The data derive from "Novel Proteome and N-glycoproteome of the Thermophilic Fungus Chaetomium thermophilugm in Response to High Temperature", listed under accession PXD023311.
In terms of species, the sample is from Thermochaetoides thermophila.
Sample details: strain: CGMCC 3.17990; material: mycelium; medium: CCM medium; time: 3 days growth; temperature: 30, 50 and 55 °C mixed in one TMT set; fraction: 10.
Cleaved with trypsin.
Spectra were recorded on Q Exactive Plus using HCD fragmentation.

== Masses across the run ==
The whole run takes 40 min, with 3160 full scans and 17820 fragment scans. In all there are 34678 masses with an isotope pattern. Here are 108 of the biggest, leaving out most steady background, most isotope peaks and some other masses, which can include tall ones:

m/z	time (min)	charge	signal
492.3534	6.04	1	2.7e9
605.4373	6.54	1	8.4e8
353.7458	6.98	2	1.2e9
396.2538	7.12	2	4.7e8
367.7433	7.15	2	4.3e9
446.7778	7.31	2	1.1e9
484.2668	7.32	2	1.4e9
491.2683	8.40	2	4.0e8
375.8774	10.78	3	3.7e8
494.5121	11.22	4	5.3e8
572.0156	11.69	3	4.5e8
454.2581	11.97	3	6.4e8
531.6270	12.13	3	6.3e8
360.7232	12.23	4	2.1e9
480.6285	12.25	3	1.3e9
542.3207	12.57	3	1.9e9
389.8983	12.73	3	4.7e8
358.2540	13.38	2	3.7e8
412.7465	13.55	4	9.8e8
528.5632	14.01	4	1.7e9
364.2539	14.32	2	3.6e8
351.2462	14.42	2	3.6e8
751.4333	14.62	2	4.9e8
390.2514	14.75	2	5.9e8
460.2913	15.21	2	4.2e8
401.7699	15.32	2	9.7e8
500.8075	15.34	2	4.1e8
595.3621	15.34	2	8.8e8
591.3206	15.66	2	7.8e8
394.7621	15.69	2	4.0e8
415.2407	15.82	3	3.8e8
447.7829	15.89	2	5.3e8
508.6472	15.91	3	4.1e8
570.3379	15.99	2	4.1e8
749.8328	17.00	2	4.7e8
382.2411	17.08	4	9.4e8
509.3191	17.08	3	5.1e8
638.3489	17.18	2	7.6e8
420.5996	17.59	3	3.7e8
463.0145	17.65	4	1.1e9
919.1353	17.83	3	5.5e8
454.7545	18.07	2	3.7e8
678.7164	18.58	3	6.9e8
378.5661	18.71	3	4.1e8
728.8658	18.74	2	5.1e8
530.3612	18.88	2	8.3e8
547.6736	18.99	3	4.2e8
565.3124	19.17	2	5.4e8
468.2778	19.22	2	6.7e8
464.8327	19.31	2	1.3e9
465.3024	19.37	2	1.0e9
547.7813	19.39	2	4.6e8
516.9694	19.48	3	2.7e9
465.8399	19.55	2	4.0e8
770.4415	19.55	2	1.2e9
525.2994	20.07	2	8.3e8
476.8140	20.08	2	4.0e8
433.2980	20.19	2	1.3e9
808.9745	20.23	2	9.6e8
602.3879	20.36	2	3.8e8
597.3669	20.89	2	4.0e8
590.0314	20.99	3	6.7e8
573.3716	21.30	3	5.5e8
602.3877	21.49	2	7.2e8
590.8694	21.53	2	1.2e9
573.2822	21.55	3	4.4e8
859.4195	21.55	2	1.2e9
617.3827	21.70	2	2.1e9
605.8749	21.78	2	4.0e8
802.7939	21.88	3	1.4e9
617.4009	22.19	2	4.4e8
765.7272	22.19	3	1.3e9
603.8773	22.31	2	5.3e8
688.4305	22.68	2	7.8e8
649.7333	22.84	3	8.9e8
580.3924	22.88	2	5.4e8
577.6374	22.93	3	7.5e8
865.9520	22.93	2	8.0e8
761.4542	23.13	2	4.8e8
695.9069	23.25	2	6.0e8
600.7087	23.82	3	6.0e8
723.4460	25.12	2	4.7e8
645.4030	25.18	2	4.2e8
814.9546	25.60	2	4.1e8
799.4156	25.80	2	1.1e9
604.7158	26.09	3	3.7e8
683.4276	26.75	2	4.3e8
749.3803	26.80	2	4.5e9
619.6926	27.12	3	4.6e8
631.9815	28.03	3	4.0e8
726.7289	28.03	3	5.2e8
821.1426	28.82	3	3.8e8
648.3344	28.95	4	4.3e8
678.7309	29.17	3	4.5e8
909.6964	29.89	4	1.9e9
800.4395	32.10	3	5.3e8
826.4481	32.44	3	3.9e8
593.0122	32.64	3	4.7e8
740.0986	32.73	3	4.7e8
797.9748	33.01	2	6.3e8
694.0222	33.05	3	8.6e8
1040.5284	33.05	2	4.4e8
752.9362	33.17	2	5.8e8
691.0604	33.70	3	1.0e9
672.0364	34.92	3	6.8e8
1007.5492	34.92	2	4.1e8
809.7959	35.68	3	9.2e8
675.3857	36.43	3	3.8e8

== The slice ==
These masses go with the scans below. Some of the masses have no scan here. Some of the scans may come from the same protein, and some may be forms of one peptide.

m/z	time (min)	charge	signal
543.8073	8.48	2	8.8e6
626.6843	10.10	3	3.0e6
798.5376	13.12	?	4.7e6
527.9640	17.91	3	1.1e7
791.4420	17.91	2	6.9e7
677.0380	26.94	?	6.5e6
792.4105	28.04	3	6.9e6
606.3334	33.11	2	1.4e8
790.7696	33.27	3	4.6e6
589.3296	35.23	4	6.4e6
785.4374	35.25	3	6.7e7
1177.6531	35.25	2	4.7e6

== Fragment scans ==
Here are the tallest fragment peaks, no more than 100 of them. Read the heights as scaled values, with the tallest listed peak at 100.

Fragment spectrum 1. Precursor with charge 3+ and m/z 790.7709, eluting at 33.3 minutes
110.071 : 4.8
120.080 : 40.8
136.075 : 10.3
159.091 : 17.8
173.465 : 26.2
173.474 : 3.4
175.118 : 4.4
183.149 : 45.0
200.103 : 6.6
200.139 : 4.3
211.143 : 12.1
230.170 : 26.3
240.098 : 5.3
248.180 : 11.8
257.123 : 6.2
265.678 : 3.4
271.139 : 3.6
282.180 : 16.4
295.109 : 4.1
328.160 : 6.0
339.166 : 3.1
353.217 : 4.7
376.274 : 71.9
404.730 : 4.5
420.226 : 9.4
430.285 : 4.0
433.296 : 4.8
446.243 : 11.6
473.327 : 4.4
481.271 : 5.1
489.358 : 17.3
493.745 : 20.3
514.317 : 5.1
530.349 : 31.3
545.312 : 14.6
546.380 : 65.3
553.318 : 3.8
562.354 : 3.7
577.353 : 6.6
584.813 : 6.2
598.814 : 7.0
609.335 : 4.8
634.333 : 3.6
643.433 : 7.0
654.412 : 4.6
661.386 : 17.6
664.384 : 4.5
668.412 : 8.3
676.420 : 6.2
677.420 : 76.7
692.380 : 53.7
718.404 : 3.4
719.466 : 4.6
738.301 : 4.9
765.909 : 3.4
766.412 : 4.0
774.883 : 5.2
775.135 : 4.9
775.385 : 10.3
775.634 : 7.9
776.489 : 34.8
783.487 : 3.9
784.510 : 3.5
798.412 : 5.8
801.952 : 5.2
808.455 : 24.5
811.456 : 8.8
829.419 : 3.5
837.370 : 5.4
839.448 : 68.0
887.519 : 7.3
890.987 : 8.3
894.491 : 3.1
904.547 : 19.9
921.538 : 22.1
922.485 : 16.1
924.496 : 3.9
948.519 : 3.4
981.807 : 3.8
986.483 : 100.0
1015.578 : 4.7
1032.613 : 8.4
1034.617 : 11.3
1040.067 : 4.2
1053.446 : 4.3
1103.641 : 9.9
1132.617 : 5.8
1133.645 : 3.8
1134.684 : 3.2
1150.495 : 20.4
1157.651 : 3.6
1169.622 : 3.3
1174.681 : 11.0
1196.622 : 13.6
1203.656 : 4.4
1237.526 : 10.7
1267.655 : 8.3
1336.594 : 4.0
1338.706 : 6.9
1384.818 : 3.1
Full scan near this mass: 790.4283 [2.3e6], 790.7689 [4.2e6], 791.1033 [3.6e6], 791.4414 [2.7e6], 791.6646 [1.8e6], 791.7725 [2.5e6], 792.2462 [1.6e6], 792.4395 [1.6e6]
Best hit: [TMT6plex]-TDVFFM[Oxidation]PIAAQQVMGIK[TMT6plex], 99%
What each peak is:
376.274	y1
489.358	y2
546.380	y3
677.420	y4
776.489	y5
904.547	y6
1032.613	y7
1103.641	y8
1174.681	y9
1384.818	y11
609.335	y14+++
446.243	b2
545.312	b3
692.380	b4
839.448	b5
986.483	b6
1196.622	b8
1267.655	b9
887.519	y6-NH3
1015.578	y7-NH3
1157.651	y9-NH3
922.485	b6-CH4SO
1132.617	b8-CH4SO
1203.656	b9-CH4SO
664.384	a4
811.456	a5
183.149	internal PI-CO
200.103	internal AQ
211.143	internal PI
257.123	internal QQ
271.139	internal AAQ
282.180	internal PIA
295.109	internal FM[Oxidation]
328.160	internal AQQ
353.217	internal PIAA
120.080	immonium F
230.170	tag ion

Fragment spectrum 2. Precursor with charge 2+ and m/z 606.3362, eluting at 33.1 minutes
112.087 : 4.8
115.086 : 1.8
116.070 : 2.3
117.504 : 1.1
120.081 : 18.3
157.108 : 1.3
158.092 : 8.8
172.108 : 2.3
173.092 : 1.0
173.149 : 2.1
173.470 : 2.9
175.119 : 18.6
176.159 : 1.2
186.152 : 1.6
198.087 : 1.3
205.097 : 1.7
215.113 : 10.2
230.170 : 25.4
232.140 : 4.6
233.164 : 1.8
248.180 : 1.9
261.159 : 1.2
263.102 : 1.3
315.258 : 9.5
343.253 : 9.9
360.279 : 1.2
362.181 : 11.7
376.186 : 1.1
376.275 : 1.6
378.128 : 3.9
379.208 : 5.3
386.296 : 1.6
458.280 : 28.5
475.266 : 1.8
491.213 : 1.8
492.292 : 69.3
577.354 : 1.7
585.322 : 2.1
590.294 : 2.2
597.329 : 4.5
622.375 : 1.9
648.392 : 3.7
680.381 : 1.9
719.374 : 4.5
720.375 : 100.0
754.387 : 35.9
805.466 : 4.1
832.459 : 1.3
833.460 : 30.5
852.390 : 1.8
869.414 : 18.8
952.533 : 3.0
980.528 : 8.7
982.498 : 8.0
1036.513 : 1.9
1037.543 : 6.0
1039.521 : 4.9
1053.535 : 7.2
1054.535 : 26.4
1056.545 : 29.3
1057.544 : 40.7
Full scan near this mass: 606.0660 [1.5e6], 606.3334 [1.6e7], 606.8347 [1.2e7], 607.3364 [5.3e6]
Best hit: [TMT6plex]-IDFDIFGR, 99%
What each peak is:
175.119	y1
232.140	y2
379.208	y3
492.292	y4
754.387	y6
869.414	y7
343.253	b1
458.280	b2
720.375	b4
833.460	b5
980.528	b6
1037.543	b7
157.108	y1-H2O
158.092	y1-NH3
215.113	y2-NH3
362.181	y3-NH3
475.266	y4-NH3
590.294	y5-NH3
852.390	y7-NH3
315.258	a1
577.354	a3
805.466	a5
952.533	a6
597.329	p-H2O++
205.097	internal FG
233.164	internal IF-CO
261.159	internal IF
263.102	internal DF
376.186	internal FDI
378.128	internal DFD
491.213	internal DFDI
112.087	immonium R-NH3
120.081	immonium F
230.170	tag ion

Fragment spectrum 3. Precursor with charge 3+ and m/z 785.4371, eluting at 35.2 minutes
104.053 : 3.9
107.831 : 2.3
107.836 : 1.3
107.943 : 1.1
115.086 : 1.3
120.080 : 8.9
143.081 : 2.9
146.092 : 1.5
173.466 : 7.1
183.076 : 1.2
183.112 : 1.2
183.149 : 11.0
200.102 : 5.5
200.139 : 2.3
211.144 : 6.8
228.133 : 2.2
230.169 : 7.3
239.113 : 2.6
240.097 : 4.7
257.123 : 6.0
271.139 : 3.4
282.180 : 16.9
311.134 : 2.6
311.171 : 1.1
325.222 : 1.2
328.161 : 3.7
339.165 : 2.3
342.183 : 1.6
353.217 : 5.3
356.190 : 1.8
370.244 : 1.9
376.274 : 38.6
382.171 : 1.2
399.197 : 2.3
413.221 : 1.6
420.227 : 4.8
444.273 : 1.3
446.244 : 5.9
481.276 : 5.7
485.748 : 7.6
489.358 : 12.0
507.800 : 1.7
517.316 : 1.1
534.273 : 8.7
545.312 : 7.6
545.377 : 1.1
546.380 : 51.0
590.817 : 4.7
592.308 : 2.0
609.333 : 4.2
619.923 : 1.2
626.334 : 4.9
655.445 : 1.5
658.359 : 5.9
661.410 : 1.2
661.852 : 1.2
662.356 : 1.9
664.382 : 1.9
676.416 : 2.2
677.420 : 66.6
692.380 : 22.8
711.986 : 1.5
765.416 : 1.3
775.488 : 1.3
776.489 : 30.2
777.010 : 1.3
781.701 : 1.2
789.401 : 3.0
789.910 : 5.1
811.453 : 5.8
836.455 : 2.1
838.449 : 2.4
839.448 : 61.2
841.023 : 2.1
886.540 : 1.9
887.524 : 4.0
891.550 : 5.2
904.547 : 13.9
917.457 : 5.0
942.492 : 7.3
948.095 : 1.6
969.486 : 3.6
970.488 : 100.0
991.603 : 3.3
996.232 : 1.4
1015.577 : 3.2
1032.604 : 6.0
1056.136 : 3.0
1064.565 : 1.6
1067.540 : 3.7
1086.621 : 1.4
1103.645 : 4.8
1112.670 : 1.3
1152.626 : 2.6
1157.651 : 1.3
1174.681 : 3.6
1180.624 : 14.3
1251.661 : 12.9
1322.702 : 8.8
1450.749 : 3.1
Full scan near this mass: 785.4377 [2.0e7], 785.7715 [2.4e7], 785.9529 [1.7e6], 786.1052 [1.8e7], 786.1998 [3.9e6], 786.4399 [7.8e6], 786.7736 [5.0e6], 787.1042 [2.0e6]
Against scan 1, the neutral mass is about 16.00 Da lighter. The peaks in common include scan 1's y2, y3, y4, y5, y6, y7, y8 and y9. Shifted by that mass: that scan's b6 to 970.488, b8 to 1180.624, b9 to 1251.661.
Best hit: [TMT6plex]-TDVFFMPIAAQQVMGIK[TMT6plex], 99%
What each peak is:
376.274	y1
489.358	y2
546.380	y3
677.420	y4
776.489	y5
904.547	y6
1032.604	y7
1103.645	y8
1174.681	y9
446.244	b2
545.312	b3
692.380	b4
839.448	b5
970.488	b6
1067.540	b7
1180.624	b8
1251.661	b9
1322.702	b10
1450.749	b11
887.524	y6-NH3
1015.577	y7-NH3
1086.621	y8-NH3
1157.651	y9-NH3
517.316	a3
664.382	a4
811.453	a5
942.492	a6
1152.626	a8
115.086	internal AA-CO
143.081	internal AA
183.149	internal PI-CO
200.102	internal AQ
200.139	internal QV-CO
211.144	internal PI
228.133	internal QV
257.123	internal QQ
271.139	internal AAQ
282.180	internal PIA
328.161	internal AQQ
342.183	internal MPI
353.217	internal PIAA
356.190	internal QQV
399.197	internal AAQQ
413.221	internal MPIA
481.276	internal PIAAQ
609.333	internal PIAAQQ
104.053	immonium M
120.080	immonium F
230.169	tag ion

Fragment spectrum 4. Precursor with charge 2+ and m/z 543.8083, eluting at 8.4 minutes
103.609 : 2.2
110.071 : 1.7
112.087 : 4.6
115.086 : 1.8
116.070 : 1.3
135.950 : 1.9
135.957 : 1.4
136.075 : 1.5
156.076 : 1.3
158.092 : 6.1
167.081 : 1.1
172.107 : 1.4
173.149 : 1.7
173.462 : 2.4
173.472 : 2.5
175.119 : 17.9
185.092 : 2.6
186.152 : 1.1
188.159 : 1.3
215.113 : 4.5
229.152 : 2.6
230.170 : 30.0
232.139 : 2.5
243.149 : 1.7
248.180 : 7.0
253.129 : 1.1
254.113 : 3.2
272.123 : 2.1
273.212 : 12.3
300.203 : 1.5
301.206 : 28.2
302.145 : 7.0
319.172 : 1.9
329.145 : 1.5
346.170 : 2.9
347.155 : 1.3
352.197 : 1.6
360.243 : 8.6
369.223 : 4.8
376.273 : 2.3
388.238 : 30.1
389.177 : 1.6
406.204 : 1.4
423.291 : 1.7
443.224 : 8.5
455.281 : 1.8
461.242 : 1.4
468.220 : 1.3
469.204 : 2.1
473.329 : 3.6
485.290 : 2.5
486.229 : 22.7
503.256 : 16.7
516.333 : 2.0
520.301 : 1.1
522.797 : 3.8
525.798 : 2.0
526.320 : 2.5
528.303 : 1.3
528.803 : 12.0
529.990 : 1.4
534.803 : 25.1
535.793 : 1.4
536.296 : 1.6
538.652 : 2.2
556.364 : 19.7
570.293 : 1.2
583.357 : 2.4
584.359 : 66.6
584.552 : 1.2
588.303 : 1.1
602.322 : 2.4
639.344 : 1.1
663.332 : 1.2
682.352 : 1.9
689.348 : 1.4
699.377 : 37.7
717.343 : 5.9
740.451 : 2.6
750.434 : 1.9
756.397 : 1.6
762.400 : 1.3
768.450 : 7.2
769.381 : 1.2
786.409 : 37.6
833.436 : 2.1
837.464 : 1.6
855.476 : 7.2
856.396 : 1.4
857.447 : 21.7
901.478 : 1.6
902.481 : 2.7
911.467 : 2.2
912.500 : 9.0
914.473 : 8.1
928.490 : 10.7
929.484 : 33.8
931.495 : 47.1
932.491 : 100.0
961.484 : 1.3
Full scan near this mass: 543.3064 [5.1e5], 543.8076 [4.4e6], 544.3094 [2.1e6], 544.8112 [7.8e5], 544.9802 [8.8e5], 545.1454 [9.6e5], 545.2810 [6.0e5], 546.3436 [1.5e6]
Best hit: [TMT6plex]-ASPVPSSGR, 99%
What each peak is:
175.119	y1
232.139	y2
319.172	y3
406.204	y4
503.256	y5
602.322	y6
699.377	y7
786.409	y8
301.206	b1
388.238	b2
485.290	b3
584.359	b4
768.450	b6
855.476	b7
912.500	b8
158.092	y1-NH3
215.113	y2-NH3
302.145	y3-NH3
389.177	y4-NH3
486.229	y5-NH3
682.352	y7-NH3
769.381	y8-NH3
750.434	b6-H2O
837.464	b7-H2O
273.212	a1
360.243	a2
556.364	a4
740.451	a6
534.803	p-H2O++
167.081	internal SP-H2O
185.092	internal SP
254.113	internal PSS-H2O
272.123	internal PSS
329.145	internal PSSG
112.087	immonium R-NH3
230.170	tag ion

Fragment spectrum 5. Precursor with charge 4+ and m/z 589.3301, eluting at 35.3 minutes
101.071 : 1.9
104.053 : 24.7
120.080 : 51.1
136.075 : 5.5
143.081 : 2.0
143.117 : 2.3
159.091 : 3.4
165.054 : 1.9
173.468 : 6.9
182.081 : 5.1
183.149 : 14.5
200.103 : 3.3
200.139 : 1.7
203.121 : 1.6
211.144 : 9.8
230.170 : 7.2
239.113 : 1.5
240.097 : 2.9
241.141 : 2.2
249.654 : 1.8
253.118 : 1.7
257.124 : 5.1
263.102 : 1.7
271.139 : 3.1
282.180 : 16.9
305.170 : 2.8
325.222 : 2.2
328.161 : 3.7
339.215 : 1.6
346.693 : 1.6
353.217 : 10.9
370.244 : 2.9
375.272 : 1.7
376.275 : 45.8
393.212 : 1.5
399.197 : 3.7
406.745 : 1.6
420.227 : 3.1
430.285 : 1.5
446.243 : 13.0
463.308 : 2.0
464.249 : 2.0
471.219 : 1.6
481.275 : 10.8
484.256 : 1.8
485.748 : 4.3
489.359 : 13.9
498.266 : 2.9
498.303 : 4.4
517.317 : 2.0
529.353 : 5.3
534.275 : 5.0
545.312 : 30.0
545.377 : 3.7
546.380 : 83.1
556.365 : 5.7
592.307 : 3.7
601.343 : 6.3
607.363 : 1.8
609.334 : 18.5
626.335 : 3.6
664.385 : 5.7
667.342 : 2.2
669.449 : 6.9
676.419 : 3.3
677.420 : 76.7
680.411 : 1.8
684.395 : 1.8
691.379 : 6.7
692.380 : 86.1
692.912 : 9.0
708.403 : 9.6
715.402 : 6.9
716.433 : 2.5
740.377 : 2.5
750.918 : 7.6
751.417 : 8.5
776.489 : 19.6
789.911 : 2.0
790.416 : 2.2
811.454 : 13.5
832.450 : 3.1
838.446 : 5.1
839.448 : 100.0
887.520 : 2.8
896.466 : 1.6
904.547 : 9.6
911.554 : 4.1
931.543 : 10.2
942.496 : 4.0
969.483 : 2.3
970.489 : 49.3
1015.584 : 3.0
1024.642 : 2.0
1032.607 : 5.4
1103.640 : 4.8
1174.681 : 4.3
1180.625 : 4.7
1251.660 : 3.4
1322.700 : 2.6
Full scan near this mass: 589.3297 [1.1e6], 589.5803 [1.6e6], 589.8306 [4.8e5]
Same neutral mass as scan 3, at another charge and at about the same time. Shared peaks include scan 3's y2, y3, y4, y5, y6, y7, y8 and y9.
Best hit: [TMT6plex]-TDVFFMPIAAQQVMGIK[TMT6plex], 99%
What each peak is:
376.275	y1
489.359	y2
546.380	y3
677.420	y4
339.215	y4++
776.489	y5
904.547	y6
1032.607	y7
1103.640	y8
1174.681	y9
692.912	y11++
446.243	b2
545.312	b3
692.380	b4
839.448	b5
970.489	b6
1180.625	b8
1251.660	b9
1322.700	b10
529.353	y3-NH3
887.520	y6-NH3
1015.584	y7-NH3
684.395	y11-NH3++
517.317	a3
664.385	a4
811.454	a5
942.496	a6
143.081	internal AA
183.149	internal PI-CO
200.103	internal AQ
211.144	internal PI
257.124	internal QQ
271.139	internal AAQ
282.180	internal PIA
328.161	internal AQQ
353.217	internal PIAA
399.197	internal AAQQ
481.275	internal PIAAQ
609.334	internal PIAAQQ
101.071	immonium Q
104.053	immonium M
120.080	immonium F
230.170	tag ion

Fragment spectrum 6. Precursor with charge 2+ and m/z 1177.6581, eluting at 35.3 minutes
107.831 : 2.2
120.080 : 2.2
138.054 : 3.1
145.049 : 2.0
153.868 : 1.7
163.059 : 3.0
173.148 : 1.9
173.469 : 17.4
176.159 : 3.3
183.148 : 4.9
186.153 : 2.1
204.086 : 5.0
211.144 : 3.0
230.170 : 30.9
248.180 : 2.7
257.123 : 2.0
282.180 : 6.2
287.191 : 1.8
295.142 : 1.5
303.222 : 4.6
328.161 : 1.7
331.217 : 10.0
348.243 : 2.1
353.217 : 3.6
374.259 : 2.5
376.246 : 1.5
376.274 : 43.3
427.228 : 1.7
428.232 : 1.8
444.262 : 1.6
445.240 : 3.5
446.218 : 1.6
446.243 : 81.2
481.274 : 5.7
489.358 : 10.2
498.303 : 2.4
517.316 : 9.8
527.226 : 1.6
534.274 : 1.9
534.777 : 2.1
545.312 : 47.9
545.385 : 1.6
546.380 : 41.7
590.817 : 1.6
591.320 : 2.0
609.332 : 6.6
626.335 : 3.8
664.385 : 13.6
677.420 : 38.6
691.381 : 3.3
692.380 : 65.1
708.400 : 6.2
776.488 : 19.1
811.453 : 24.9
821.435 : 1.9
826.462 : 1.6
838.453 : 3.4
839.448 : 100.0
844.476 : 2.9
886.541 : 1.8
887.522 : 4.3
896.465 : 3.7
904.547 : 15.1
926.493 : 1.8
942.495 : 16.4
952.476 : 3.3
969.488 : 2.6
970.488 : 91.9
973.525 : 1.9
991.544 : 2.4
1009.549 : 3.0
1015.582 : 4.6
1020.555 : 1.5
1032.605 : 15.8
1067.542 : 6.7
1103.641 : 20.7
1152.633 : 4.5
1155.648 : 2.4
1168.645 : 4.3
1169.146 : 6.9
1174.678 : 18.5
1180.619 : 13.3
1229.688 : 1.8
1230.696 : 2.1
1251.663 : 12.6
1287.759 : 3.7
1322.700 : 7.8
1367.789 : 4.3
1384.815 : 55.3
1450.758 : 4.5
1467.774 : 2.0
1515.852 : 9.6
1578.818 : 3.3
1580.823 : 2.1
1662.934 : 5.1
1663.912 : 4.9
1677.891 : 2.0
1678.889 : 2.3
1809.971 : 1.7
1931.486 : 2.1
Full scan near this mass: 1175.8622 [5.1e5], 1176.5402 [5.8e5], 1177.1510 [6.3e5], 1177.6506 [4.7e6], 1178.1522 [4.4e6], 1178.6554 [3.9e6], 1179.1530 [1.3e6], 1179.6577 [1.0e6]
Same neutral mass as scan 5, in a different charge state and at about the same time. The peaks in common include scan 5's y2, y3, y4, y5, y6, y7, y8 and y9.
Best hit: [TMT6plex]-TDVFFMPIAAQQVMGIK[TMT6plex], 90%
What each peak is:
376.274	y1
489.358	y2
546.380	y3
677.420	y4
776.488	y5
904.547	y6
1032.605	y7
1103.641	y8
1174.678	y9
1287.759	y10
1384.815	y11
1515.852	y12
1662.934	y13
331.217	b1
446.243	b2
545.312	b3
692.380	b4
839.448	b5
970.488	b6
1067.542	b7
1180.619	b8
1251.663	b9
1322.700	b10
1450.758	b11
1578.818	b12
1677.891	b13
887.522	y6-NH3
1015.582	y7-NH3
1367.789	y11-NH3
428.232	b2-H2O
821.435	b5-H2O
952.476	b6-H2O
303.222	a1
517.316	a3
664.385	a4
811.453	a5
942.495	a6
1152.633	a8
1168.645	p-H2O++
1169.146	p-NH3++
183.148	internal PI-CO
211.144	internal PI
257.123	internal QQ
282.180	internal PIA
295.142	internal FF
328.161	internal AQQ
353.217	internal PIAA
427.228	internal AQQV
481.274	internal PIAAQ
609.332	internal PIAAQQ
120.080	immonium F
230.170	tag ion
1678.889	b13 isotope

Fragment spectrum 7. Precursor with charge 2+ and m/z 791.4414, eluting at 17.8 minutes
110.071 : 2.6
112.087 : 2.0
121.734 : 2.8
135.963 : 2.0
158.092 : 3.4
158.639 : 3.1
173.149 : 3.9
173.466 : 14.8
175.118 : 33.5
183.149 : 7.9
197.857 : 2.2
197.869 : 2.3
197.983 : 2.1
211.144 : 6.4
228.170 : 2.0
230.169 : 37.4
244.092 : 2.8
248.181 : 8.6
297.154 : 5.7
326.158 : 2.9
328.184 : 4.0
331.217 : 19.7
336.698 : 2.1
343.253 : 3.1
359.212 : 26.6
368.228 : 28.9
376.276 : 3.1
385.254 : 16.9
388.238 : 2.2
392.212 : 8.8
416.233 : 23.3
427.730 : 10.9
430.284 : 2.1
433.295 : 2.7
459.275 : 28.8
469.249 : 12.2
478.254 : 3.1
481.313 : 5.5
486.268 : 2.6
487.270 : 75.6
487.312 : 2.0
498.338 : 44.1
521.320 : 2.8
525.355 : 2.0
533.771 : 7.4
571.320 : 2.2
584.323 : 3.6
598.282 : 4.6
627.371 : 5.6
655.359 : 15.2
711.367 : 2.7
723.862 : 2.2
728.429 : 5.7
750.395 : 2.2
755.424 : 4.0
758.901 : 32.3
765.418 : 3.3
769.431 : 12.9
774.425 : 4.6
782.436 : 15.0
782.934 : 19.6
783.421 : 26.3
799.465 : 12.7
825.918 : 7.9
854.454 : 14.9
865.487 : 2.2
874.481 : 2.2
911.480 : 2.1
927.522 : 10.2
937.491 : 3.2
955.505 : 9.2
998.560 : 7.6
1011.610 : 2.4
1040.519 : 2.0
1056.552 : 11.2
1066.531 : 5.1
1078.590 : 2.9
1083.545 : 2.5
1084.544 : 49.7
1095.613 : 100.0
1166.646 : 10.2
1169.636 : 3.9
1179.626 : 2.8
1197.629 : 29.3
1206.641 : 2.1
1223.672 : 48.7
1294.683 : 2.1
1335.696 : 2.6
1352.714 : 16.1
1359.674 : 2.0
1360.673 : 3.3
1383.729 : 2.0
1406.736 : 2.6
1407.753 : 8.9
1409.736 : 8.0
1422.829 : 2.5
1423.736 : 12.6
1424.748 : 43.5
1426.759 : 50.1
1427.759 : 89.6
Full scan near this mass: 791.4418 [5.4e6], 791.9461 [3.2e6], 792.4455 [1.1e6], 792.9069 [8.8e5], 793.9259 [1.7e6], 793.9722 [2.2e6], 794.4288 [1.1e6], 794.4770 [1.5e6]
Best hit: [TMT6plex]-EGAPAQATELPIR, 99%
What each peak is:
175.118	y1
385.254	y3
498.338	y4
728.429	y6
799.465	y7
927.522	y8
998.560	y9
1095.613	y10
1166.646	y11
1223.672	y12
359.212	b1
416.233	b2
487.270	b3
584.323	b4
655.359	b5
783.421	b6
854.454	b7
955.505	b8
1084.544	b9
1197.629	b10
1294.683	b11
1407.753	b12
158.092	y1-NH3
368.228	y3-NH3
481.313	y4-NH3
1078.590	y10-NH3
1206.641	y12-NH3
937.491	b8-H2O
1066.531	b9-H2O
1179.626	b10-H2O
331.217	a1
388.238	a2
459.275	a3
755.424	a6
1056.552	a9
1169.636	a10
782.436	p-H2O++
782.934	p-NH3++
183.149	internal LP-CO
211.144	internal LP
297.154	internal PAQ
598.282	internal PAQATE
112.087	immonium R-NH3
230.169	tag ion

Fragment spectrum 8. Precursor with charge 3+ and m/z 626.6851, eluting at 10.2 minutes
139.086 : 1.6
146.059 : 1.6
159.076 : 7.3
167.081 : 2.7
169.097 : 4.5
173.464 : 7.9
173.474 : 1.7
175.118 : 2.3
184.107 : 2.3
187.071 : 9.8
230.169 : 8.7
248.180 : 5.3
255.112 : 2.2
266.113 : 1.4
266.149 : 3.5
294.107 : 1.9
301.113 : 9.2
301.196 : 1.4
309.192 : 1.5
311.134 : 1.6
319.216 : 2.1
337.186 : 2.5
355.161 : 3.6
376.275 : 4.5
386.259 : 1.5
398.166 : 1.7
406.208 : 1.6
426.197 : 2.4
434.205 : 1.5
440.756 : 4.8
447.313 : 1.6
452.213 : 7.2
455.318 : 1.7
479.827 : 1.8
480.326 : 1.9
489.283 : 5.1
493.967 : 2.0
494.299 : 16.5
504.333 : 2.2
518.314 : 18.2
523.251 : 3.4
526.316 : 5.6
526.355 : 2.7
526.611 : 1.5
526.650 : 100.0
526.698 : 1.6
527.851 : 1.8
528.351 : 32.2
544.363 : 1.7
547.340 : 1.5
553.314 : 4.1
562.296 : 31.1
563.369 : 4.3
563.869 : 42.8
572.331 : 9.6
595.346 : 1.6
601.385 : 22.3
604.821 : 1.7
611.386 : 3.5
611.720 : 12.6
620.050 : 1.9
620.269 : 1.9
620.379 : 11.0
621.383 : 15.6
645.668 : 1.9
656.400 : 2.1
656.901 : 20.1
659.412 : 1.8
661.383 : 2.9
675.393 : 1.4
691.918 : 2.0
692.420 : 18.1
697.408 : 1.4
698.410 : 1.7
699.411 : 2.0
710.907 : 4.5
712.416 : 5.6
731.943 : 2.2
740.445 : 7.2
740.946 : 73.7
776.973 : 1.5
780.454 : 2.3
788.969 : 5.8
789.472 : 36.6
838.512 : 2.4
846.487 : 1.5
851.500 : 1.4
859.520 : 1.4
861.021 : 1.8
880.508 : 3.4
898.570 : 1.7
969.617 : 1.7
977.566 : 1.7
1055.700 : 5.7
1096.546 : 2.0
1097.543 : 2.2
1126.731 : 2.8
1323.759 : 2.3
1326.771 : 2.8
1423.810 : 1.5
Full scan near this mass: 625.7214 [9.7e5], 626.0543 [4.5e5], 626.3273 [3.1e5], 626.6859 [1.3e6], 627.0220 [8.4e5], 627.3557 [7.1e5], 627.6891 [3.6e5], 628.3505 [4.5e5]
Best hit: DANPPAADAPK[TMT6plex]PGAK[TMT6plex], 99%
What each peak is:
376.275	y1
447.313	y2
504.333	y3
601.385	y4
301.196	y4++
479.827	y5++
1055.700	y6
528.351	y6++
1126.731	y7
563.869	y7++
621.383	y8++
656.901	y9++
692.420	y10++
740.946	y11++
789.472	y12++
526.650	y12+++
846.487	y13++
187.071	b2
301.113	b3
398.166	b4
731.943	y11-H2O++
620.269	b7-NH3
159.076	a2
169.097	internal PA
266.149	internal PPA
337.186	internal PPAA
355.161	internal PAAD
426.197	internal PAADA
452.213	internal PPAAD
455.318	internal PK[TMT6plex]
523.251	internal PPAADA
526.355	internal APK[TMT6plex]
230.169	tag ion
480.326	y5++ isotope

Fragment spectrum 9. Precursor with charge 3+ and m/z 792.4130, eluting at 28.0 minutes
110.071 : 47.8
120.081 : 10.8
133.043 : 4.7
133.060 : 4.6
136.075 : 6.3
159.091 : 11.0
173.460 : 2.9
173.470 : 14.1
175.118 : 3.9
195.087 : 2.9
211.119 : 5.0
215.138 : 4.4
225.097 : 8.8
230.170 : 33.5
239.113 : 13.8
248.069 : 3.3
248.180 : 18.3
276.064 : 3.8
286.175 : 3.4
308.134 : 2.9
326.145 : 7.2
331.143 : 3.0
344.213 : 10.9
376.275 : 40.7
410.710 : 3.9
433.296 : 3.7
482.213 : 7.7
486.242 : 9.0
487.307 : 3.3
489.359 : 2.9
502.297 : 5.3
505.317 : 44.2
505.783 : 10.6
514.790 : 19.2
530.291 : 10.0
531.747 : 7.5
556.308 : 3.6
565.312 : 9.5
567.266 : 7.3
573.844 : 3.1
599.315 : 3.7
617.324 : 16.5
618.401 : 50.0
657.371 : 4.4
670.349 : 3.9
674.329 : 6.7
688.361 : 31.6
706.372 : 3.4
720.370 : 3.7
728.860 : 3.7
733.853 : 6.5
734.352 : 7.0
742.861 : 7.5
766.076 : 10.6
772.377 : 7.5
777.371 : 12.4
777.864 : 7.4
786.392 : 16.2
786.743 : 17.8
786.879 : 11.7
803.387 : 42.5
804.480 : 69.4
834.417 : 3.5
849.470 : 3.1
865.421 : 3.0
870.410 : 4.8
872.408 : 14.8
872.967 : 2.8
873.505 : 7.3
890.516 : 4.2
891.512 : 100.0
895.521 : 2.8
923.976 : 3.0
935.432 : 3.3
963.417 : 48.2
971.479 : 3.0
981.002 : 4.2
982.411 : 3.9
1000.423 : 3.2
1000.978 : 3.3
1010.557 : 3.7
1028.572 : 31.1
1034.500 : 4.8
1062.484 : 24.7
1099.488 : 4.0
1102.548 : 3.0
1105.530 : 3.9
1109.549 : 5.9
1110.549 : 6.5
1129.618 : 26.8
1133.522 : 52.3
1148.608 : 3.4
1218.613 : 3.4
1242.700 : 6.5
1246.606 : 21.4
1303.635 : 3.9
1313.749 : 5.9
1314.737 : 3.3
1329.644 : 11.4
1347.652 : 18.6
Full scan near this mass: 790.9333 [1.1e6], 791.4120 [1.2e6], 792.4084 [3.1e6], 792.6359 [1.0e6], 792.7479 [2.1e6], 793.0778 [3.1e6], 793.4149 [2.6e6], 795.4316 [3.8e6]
Best hit: [TMT6plex]-NWSAN[Deamidated]C[Carbamidomethyl]VAITHSWLEK[TMT6plex], 99%
What each peak is:
376.275	y1
505.317	y2
618.401	y3
804.480	y4
891.512	y5
1028.572	y6
514.790	y6++
1129.618	y7
565.312	y7++
1242.700	y8
1313.749	y9
657.371	y9++
344.213	b1
530.291	b2
617.324	b3
688.361	b4
803.387	b5
963.417	b6
1062.484	b7
1133.522	b8
1246.606	b9
1347.652	b10
742.861	b11++
487.307	y2-H2O
873.505	y5-H2O
1010.557	y6-H2O
505.783	y6-H2O++
556.308	y7-H2O++
599.315	b3-H2O
670.349	b4-H2O
1329.644	b10-H2O
733.853	b11-H2O++
734.352	b11-NH3++
777.371	b12-H2O++
777.864	b12-NH3++
870.410	b13-H2O++
502.297	a2
1105.530	a8
1218.613	a9
786.743	p-NH3+++
211.119	internal TH-CO
215.138	internal IT
225.097	internal HS
239.113	internal TH
248.069	internal N[Deamidated]C[Carbamidomethyl]-CO
276.064	internal N[Deamidated]C[Carbamidomethyl]
286.175	internal AIT
308.134	internal THS-H2O
326.145	internal THS
331.143	internal C[Carbamidomethyl]VA
110.071	immonium H
133.043	immonium C(cam)
159.091	immonium W
230.170	tag ion

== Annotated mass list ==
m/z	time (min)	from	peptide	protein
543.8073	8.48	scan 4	[TMT6plex]-ASPVPSSGR	Elongation factor 1-alpha (G0SAK6)
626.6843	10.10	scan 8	DANPPAADAPK[TMT6plex]PGAK[TMT6plex]	Elongation factor 1-alpha (G0SAK6)
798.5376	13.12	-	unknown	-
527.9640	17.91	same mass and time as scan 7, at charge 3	[TMT6plex]-EGAPAQATELPIR	methionine--tRNA ligase (G0S6M0)
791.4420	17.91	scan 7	[TMT6plex]-EGAPAQATELPIR	methionine--tRNA ligase (G0S6M0)
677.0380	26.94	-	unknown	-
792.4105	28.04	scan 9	[TMT6plex]-NWSAN[Deamidated]C[Carbamidomethyl]VAITHSWLEK[TMT6plex]	methionine--tRNA ligase (G0S6M0)
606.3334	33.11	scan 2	[TMT6plex]-IDFDIFGR	methionine--tRNA ligase (G0S6M0)
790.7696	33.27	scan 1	[TMT6plex]-TDVFFM[Oxidation]PIAAQQVMGIK[TMT6plex]	Elongation factor 1-alpha (G0SAK6)
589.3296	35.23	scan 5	[TMT6plex]-TDVFFMPIAAQQVMGIK[TMT6plex]	Elongation factor 1-alpha (G0SAK6)
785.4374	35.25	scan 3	[TMT6plex]-TDVFFMPIAAQQVMGIK[TMT6plex]	Elongation factor 1-alpha (G0SAK6)
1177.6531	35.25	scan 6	[TMT6plex]-TDVFFMPIAAQQVMGIK[TMT6plex]	Elongation factor 1-alpha (G0SAK6)

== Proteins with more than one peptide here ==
- Scans 1, 3, 4, 5, 6 and 8: 3 peptides of Elongation factor 1-alpha (CTHT_0042620, G0SAK6, Chaetomium thermophilum). These scans cover residues 139-153, 240-248 and 469-485 of its 718 residues.
- Scans 2, 7 and 9: 3 peptides of methionine--tRNA ligase (CTHT_0026690, G0S6M0, Chaetomium thermophilum). These scans cover residues 100-107, 238-253 and 655-667 of its 676 residues.